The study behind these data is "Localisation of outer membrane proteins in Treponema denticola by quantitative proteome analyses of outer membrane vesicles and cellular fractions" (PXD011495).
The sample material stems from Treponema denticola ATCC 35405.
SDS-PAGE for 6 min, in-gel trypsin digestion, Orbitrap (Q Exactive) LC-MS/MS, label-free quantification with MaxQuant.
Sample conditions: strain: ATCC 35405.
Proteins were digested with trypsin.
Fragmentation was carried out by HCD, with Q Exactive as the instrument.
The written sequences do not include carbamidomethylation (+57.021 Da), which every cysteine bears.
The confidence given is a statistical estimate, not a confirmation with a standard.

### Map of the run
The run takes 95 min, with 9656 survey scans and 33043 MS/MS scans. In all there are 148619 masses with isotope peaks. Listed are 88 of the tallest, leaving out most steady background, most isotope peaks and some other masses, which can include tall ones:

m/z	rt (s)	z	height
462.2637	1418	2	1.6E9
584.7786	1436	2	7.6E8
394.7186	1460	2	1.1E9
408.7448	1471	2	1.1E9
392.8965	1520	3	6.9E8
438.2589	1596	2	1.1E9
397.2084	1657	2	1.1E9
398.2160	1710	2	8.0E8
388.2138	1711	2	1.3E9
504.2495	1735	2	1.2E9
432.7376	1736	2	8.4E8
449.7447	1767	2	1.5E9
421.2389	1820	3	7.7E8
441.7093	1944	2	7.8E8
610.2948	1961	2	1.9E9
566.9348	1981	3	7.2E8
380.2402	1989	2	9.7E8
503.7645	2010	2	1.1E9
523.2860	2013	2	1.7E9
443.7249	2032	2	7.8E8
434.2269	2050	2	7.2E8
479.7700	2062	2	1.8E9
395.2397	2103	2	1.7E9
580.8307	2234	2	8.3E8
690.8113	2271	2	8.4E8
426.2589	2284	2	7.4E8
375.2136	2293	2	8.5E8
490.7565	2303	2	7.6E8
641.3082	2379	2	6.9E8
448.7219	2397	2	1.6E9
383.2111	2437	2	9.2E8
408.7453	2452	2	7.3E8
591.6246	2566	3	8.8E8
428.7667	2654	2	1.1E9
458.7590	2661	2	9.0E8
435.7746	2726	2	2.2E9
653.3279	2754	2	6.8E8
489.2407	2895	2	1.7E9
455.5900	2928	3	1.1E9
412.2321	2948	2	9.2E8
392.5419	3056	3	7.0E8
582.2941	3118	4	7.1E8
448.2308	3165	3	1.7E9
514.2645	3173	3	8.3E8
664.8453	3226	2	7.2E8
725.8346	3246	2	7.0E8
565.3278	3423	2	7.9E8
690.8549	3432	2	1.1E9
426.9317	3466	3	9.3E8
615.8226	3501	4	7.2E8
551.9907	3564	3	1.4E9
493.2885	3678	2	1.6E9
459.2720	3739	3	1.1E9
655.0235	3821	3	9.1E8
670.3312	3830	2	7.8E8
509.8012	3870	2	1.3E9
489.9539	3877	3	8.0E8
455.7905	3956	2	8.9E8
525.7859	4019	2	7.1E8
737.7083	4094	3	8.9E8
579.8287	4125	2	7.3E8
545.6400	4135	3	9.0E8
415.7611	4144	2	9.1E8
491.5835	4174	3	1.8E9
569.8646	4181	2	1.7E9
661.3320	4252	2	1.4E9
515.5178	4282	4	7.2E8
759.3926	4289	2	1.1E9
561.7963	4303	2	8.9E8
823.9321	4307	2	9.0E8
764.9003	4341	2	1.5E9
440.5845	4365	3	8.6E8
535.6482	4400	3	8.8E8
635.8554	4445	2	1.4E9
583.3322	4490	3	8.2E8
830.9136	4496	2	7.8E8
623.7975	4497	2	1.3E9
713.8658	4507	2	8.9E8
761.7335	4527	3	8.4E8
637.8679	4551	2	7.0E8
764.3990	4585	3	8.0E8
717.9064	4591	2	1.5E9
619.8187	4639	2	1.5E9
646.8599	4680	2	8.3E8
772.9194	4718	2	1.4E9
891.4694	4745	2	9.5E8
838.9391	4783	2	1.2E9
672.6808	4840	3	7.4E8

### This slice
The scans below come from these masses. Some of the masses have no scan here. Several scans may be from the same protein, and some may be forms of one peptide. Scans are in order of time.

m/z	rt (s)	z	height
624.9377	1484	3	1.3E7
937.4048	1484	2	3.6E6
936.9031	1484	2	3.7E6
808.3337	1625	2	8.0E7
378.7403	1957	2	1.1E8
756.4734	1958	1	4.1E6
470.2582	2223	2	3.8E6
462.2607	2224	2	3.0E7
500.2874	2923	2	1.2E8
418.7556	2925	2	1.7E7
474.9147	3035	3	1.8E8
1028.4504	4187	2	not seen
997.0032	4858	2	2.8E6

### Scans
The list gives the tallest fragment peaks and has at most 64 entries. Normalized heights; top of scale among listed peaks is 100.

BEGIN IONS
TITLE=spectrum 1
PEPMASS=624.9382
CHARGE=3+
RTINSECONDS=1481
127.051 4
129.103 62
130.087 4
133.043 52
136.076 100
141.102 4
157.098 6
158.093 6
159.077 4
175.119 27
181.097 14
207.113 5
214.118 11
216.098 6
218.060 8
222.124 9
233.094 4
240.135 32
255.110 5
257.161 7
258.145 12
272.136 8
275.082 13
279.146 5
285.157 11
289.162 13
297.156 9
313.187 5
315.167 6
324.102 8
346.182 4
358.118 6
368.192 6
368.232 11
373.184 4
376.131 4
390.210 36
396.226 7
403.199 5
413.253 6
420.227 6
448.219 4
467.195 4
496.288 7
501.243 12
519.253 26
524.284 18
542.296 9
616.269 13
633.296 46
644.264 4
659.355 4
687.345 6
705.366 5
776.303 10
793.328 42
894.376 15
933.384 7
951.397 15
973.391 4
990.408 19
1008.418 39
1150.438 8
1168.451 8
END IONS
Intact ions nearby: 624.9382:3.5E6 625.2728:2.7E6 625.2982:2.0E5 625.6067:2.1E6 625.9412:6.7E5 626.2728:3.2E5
What it could be:
#1 EKGVGAYCGGTCNETNR: 99%
Protein: methylaspartate ammonia-lyase (TDE_2235, Q73KI3)
Assignments:
int(GV-CO): 129.10
immonium C(cam): 133.04
immonium Y: 136.08
int(GV): 157.10
y1-NH3: 158.09
int(GT): 159.08
y1: 175.12
int(GVG): 214.12
int(TN): 216.10
int(CG): 218.06
b2-H2O: 240.14
b2: 258.15
y2-NH3: 272.14
int(CN): 275.08
int(GVGA): 285.16
y2: 289.16
b3-H2O: 297.16
b3: 315.17
int(YC): 324.10
int(TCN-H2O): 358.12
y3-NH3: 373.18
int(TCN): 376.13
y3: 390.21
b4-H2O: 396.23
y8-H2O++: 467.20
y4-H2O: 501.24
y4: 519.25
b6-H2O: 524.28
b6: 542.30
y5-NH3: 616.27
y5: 633.30
b7-H2O: 687.35
y6-NH3: 776.30
y6: 793.33
y7: 894.38
y8-H2O: 933.38
y8: 951.40
y9-H2O: 990.41
y9: 1008.42
y10-H2O: 1150.44
y10: 1168.45

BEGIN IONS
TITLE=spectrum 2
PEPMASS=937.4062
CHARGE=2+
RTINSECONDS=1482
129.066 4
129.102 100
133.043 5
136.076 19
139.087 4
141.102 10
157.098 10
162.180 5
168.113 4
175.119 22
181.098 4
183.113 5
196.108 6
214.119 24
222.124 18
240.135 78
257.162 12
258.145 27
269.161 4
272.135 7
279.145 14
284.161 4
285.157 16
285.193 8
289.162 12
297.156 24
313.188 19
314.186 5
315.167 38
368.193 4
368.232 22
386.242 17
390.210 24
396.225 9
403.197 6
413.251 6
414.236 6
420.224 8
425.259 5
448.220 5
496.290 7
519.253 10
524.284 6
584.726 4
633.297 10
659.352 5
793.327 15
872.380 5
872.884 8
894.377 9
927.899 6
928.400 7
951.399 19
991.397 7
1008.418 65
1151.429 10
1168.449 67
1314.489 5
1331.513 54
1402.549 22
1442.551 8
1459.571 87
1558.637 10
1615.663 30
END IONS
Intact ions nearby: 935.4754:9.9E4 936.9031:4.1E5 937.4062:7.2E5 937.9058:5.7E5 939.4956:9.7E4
What it could be:
#1 EKGVGAYCGGTCNETNR as its M+1 isotope: 99%
Protein: methylaspartate ammonia-lyase (TDE_2235, Q73KI3)
Assignments:
int(GA): 129.07
int(GV-CO): 129.10
immonium C(cam): 133.04
immonium Y: 136.08
int(GV): 157.10
y1: 175.12
int(GVG): 214.12
b2-H2O: 240.14
b2: 258.15
y2-NH3: 272.14
int(GVGA): 285.16
int(KGV): 285.19
y2: 289.16
b3-H2O: 297.16
b3: 315.17
a4: 386.24
y3: 390.21
b4-H2O: 396.23
b4: 414.24
y4: 519.25
b6-H2O: 524.28
y10++: 584.73
y5: 633.30
y6: 793.33
y16++: 872.38
y16++ iso1: 872.88
y7: 894.38
precursor-H2O++: 927.90
precursor-H2O++ iso1: 928.40
y8: 951.40
y9-NH3: 991.40
y9: 1008.42
y10-NH3: 1151.43
y10: 1168.45
y11-NH3: 1314.49
y11: 1331.51
y12: 1402.55
y13-NH3: 1442.55
y13: 1459.57
y14: 1558.64
y15: 1615.66

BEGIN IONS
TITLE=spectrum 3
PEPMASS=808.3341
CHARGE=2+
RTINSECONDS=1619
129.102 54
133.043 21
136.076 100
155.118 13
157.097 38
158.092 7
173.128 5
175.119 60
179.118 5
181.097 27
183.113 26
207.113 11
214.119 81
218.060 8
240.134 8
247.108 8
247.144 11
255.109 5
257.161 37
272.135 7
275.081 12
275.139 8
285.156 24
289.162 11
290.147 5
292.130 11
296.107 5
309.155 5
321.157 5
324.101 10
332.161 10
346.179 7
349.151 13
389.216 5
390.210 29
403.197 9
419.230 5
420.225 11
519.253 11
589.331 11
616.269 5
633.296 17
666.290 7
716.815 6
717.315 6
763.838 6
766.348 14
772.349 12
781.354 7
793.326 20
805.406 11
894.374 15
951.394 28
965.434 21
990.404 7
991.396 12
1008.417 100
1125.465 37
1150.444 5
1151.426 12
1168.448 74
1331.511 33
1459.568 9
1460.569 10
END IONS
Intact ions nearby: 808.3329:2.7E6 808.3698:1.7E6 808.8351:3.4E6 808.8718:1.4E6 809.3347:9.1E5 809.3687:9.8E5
Against scan 1, the neutral mass is about 257.14 Da lighter. The peaks in common include scan 1's y3, y4, y5, y6, y7, y8, y9 and y10. Moved by the same mass: scan 1's b6 to 285.16 (b4 here).
What it could be:
#1 GVGAYCGGTCNETNR: 99%
Protein: methylaspartate ammonia-lyase (TDE_2235, Q73KI3)
Assignments:
a2: 129.10
immonium C(cam): 133.04
immonium Y: 136.08
b2: 157.10
y1-NH3: 158.09
y1: 175.12
b3: 214.12
int(CG): 218.06
a4: 257.16
y2-NH3: 272.14
int(CN): 275.08
b4: 285.16
y2: 289.16
int(GAY): 292.13
int(YC-CO): 296.11
int(YC): 324.10
y3: 390.21
y4: 519.25
y5-NH3: 616.27
y5: 633.30
y6: 793.33
y7: 894.37
y8: 951.39
y9-H2O: 990.40
y9-NH3: 991.40
y9: 1008.42
y10-H2O: 1150.44
y10-NH3: 1151.43
y10: 1168.45
y11: 1331.51
y13: 1459.57
y13 iso1: 1460.57

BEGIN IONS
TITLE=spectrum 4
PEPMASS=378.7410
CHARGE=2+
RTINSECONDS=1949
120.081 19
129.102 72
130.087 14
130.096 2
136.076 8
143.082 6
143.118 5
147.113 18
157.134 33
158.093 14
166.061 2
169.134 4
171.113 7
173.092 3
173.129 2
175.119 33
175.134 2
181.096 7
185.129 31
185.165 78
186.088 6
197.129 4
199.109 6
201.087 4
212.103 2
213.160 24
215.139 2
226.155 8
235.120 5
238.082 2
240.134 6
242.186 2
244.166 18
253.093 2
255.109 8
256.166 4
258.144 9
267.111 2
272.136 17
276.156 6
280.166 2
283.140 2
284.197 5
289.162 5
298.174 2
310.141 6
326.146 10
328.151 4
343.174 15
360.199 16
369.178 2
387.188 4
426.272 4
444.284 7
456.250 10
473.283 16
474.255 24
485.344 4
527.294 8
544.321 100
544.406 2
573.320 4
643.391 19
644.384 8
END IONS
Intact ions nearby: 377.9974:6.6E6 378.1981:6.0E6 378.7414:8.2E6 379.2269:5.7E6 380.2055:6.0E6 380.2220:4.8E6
What it could be:
#1 IVALANR: 99%
Protein: methylaspartate ammonia-lyase (TDE_2235, Q73KI3)
Assignments:
int(VA-CO): 143.12
int(AL-CO): 157.13
y1-NH3: 158.09
int(VA): 171.11
y1: 175.12
int(AL): 185.13
a2: 185.17
int(AN): 186.09
b2: 213.16
int(ALA): 256.17
y2-NH3: 272.14
b3: 284.20
y2: 289.16
y3-NH3: 343.17
y3: 360.20
y4: 473.28
y5-NH3: 527.29
y5: 544.32
y6: 643.39

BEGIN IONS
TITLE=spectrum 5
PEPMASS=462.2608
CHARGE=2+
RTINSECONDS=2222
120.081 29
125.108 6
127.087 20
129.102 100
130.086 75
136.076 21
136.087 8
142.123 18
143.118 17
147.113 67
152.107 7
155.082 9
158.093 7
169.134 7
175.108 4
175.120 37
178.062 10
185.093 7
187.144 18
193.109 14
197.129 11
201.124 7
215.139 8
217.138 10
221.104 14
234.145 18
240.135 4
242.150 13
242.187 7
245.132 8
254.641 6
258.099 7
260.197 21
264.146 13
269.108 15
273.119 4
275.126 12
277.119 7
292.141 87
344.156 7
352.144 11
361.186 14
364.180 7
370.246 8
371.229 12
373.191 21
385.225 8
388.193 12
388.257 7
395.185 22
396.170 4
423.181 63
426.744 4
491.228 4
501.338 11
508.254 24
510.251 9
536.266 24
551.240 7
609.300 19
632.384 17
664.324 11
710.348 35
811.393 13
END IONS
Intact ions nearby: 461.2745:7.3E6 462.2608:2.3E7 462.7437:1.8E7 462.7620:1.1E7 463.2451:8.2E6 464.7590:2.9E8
What it could be:
#1 [Delta:H(2)C(2)]-AGHMIQIK: 85%
Protein: methylaspartate ammonia-lyase (TDE_2235, Q73KI3)
Assignments:
a2: 127.09
y1-H2O: 129.10
y1-NH3: 130.09
y1: 147.11
b2: 155.08
y2-H2O: 242.19
y2: 260.20
a3: 264.15
b3: 292.14
y3-H2O: 370.25
y3-NH3: 371.23
int(MIQ): 373.19
y6++: 385.23
y3: 388.26
a4: 395.19
b4: 423.18
y4: 501.34
int(HMIQ): 510.25
b5: 536.27
y5: 632.38
b6: 664.32

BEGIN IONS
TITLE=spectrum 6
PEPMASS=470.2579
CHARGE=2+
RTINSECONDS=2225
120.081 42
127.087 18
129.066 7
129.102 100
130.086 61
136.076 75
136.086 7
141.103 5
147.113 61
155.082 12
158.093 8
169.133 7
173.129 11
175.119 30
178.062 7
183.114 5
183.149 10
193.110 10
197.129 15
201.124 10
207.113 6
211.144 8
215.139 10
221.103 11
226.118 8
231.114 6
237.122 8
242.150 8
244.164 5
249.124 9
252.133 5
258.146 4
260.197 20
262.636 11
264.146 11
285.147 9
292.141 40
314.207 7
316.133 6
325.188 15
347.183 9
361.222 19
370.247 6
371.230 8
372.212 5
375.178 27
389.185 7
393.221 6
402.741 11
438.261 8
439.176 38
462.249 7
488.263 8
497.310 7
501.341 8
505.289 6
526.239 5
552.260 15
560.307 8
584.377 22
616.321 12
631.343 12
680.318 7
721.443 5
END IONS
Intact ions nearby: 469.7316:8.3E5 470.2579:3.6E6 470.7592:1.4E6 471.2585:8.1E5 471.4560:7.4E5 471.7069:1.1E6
Compared with scan 5, the neutral mass is about 15.99 Da heavier. Shared peaks include that scan's b2, b3, y1, y2 and y4. Shifted by that mass, divided by the ion's charge: scan 5's b4 to 439.18, b5 to 552.26, b6 to 680.32, y6++ to 393.22.
What it could be:
#1 [Delta:H(2)C(2)]-AGHM[Oxidation]IQIK: 90%
Protein: methylaspartate ammonia-lyase (TDE_2235, Q73KI3)
Assignments:
a2: 127.09
y1-H2O: 129.10
y1-NH3: 130.09
y1: 147.11
b2: 155.08
y2: 260.20
a3: 264.15
b3: 292.14
y6-CH4SO++: 361.22
y3-H2O: 370.25
y3-NH3: 371.23
b4-CH4SO: 375.18
int(M[Oxidation]IQ): 389.19
y6++: 393.22
precursor-CH4SO++: 438.26
b4: 439.18
b5-CH4SO: 488.26
y4: 501.34
b5: 552.26
y5-CH4SO: 584.38
b6-CH4SO: 616.32
y5-NH3: 631.34
b6: 680.32

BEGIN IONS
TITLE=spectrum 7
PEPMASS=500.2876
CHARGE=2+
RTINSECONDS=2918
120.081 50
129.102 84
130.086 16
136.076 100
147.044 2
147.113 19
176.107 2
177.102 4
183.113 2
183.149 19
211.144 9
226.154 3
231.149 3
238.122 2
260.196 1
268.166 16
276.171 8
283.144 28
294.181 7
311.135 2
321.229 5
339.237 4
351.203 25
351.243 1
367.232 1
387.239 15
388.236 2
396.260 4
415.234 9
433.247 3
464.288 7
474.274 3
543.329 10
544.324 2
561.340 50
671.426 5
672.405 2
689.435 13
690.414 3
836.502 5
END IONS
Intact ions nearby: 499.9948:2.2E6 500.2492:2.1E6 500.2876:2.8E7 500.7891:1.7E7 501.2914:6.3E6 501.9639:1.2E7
What it could be:
#1 YFKPIGFK: 99%
Protein: Conserved domain protein (TDE_2369, Q73K53)
Assignments:
immonium F: 120.08
y1-H2O: 129.10
y1-NH3: 130.09
immonium Y: 136.08
y1: 147.11
int(PI-CO): 183.15
int(PI): 211.14
int(KP): 226.15
int(PIG): 268.17
y2-H2O: 276.17
a2: 283.14
y2: 294.18
int(KPI): 339.24
y3: 351.20
int(KPIG): 396.26
int(PIGF): 415.23
y4: 464.29
y5: 561.34
y6-NH3: 672.41
y6: 689.44
y7: 836.50

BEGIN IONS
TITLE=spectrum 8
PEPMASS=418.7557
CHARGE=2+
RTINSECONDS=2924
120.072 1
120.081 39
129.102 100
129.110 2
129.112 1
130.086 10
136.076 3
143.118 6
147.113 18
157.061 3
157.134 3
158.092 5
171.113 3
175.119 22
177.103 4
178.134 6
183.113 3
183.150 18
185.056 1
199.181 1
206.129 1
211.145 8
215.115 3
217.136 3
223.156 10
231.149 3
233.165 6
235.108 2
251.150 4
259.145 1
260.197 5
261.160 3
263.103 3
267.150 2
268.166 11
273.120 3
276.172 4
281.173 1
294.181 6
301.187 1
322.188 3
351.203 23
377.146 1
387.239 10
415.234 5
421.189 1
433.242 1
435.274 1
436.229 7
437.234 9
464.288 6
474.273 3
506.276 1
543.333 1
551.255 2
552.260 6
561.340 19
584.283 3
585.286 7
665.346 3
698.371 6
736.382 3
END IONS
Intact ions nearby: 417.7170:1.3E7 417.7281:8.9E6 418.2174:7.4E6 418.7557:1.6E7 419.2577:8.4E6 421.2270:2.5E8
Against scan 7, this peptide measures about 163.06 Da lighter. The peaks in common include that scan's y1, y2, y3, y4 and y5.
What it could be:
#1 FKPIGFK: 98%
Protein: Conserved domain protein (TDE_2369, Q73K53)
Assignments:
immonium F: 120.08
y1-H2O: 129.10
y1-NH3: 130.09
y1: 147.11
b2-NH3: 259.15
int(PIG): 268.17
b2: 276.17
y5++: 281.17
y2: 294.18
y3: 351.20
int(PIGF): 415.23
y4: 464.29
b5: 543.33
y5: 561.34

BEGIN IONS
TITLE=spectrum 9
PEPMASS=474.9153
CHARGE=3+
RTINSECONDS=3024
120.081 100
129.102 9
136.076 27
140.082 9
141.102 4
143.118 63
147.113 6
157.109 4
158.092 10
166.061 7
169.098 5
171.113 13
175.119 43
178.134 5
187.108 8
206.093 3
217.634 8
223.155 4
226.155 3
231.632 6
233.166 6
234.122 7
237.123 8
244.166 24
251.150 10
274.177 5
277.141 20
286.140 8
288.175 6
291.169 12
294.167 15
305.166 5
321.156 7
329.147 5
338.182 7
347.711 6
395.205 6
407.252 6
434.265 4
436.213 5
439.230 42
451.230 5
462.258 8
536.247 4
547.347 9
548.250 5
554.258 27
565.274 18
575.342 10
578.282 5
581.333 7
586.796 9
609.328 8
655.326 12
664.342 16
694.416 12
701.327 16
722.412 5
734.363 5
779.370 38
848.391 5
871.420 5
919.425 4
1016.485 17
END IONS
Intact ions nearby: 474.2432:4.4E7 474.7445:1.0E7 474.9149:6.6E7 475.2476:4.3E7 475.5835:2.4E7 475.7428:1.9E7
What it could be:
#1 LHRPAFFDTYR: 99%
Protein: Conserved domain protein (TDE_2369, Q73K53)
Assignments:
immonium F: 120.08
immonium Y: 136.08
int(PA-CO): 141.10
y1-H2O: 157.11
y1-NH3: 158.09
int(PA): 169.10
y1: 175.12
a2: 223.16
b2: 251.15
b5++: 288.18
int(HR): 294.17
y2-NH3: 321.16
y2: 338.18
b3: 407.25
y3: 439.23
int(HRPA): 462.26
y4-H2O: 536.25
a5: 547.35
y4: 554.26
b5: 575.34
y9-NH3++: 578.28
y9++: 586.80
y10++: 655.33
a6: 694.42
y5: 701.33
b6: 722.41
y6: 848.39
y7: 919.43
y8: 1016.49
Probable co-eluting peptide: GIDVNFER (2+), giving b2 171.11, b3 286.14, y3 451.23, y4 565.27, y5 664.34, y6 779.37

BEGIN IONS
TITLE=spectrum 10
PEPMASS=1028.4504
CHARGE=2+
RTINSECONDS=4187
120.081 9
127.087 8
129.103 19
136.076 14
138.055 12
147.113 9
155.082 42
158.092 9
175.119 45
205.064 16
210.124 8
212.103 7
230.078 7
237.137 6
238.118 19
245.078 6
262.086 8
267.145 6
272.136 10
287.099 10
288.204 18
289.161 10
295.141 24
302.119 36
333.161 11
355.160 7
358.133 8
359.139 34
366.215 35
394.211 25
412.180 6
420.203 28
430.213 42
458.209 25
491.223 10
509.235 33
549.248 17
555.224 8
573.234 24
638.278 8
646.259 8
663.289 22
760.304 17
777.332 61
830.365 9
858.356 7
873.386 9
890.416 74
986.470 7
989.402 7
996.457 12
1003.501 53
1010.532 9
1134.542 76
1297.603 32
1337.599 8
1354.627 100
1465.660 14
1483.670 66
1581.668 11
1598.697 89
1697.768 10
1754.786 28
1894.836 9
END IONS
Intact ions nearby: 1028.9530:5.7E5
What it could be:
#1 PGM[Oxidation]GVDEGYMIINNEMNR: 95%
Protein: methylaspartate ammonia-lyase (TDE_2235, Q73KI3)
Assignments:
a2: 127.09
immonium Y: 136.08
b2: 155.08
y1-NH3: 158.09
y1: 175.12
int(GM[Oxidation]): 205.06
b3-CH4SO: 238.12
int(DE): 245.08
int(GM[Oxidation]G): 262.09
y2-NH3: 272.14
y2: 289.16
b4-CH4SO: 295.14
b3: 302.12
b4: 359.14
b5-CH4SO: 394.21
y3: 420.20
a5: 430.21
b5: 458.21
b6-CH4SO: 509.24
y4: 549.25
b6-H2O: 555.22
b6: 573.23
b7-CH4SO: 638.28
y5-NH3: 646.26
y5: 663.29
y6-NH3: 760.30
y6: 777.33
y7-NH3: 873.39
y7: 890.42
y8-NH3: 986.47
b10-CH4SO: 989.40
precursor-CH4SO++: 996.46
y8: 1003.50
y9: 1134.54
y10: 1297.60
y11-NH3: 1337.60
y11: 1354.63
y12-H2O: 1465.66
y12: 1483.67
y13-NH3: 1581.67
y13: 1598.70
y14: 1697.77
y15: 1754.79
y17-CH4SO: 1894.84

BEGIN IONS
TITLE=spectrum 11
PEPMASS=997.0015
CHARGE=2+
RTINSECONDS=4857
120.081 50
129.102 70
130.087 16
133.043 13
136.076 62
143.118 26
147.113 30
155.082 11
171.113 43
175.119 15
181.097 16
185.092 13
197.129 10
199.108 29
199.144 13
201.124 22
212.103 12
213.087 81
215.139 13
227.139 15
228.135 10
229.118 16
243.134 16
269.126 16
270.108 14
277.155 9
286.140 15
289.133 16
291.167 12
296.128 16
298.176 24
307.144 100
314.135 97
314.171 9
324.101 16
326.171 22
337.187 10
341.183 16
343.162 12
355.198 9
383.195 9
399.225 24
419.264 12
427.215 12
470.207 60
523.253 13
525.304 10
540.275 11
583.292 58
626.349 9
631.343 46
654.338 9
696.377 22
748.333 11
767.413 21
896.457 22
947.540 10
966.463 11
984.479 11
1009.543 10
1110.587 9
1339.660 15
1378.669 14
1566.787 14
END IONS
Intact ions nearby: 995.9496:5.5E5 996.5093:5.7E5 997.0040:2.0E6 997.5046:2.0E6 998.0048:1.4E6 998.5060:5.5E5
What it could be:
#1 TPDLGGIN[Deamidated]NTIEAILYCK: 55%
#2 TPDLGGINN[Deamidated]TIEAILYCK: 40%
The doubt is over which residue is modified.
Protein: methylaspartate ammonia-lyase (TDE_2235, Q73KI3)
Assignments (top candidate):
y1-H2O: 129.10
y1-NH3: 130.09
immonium C(cam): 133.04
immonium Y: 136.08
y1: 147.11
a2: 171.11
b2-H2O: 181.10
int(PD-CO): 185.09
int(TI-H2O): 197.13
b2: 199.11
int(DL-CO): 201.12
int(PD): 213.09
int(TI): 215.14
int(LGG): 228.14
int(DL): 229.12
int(IE): 243.13
int(LY): 277.16
a3: 286.14
y2-H2O: 289.13
b3-H2O: 296.13
y2: 307.14
b3: 314.14
int(IEA): 314.17
int(YC): 324.10
int(PDL): 326.17
int(IN[Deamidated]N): 343.16
int(PDLG): 383.20
a4: 399.23
b4: 427.22
y3: 470.21
b6-H2O: 523.25
y4: 583.29
y5: 696.38
y6: 767.41
y7: 896.46
b10-H2O: 966.46
y8: 1009.54
y9: 1110.59
y11: 1339.66
y14: 1566.79

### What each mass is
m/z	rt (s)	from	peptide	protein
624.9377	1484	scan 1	EKGVGAYCGGTCNETNR	methylaspartate ammonia-lyase (Q73KI3)
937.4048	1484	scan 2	EKGVGAYCGGTCNETNR as its M+1 isotope	methylaspartate ammonia-lyase (Q73KI3)
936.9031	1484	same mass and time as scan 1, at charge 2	EKGVGAYCGGTCNETNR	methylaspartate ammonia-lyase (Q73KI3)
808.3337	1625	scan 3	GVGAYCGGTCNETNR	methylaspartate ammonia-lyase (Q73KI3)
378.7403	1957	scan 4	IVALANR	methylaspartate ammonia-lyase (Q73KI3)
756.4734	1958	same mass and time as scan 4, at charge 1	IVALANR	methylaspartate ammonia-lyase (Q73KI3)
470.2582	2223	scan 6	[Delta:H(2)C(2)]-AGHM[Oxidation]IQIK	methylaspartate ammonia-lyase (Q73KI3)
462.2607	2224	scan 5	[Delta:H(2)C(2)]-AGHMIQIK	methylaspartate ammonia-lyase (Q73KI3)
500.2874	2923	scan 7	YFKPIGFK	Conserved domain protein (Q73K53)
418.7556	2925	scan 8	FKPIGFK	Conserved domain protein (Q73K53)
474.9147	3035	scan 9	LHRPAFFDTYR	Conserved domain protein (Q73K53)
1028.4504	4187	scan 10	PGM[Oxidation]GVDEGYMIINNEMNR	methylaspartate ammonia-lyase (Q73KI3)
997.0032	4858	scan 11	TPDLGGIN[Deamidated]NTIEAILYCK (site uncertain)	methylaspartate ammonia-lyase (Q73KI3)

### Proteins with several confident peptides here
- Scans 1, 2, 3, 4, 5, 6, 10 and 11: 6 peptides of methylaspartate ammonia-lyase (TDE_2235, Q73KI3). These scans cover residues 324-366 and 387-411 of its 412 residues.
- Scans 7, 8 and 9: 3 peptides of Conserved domain protein (TDE_2369, Q73K53). These scans cover residues 45-63 of its 365 residues.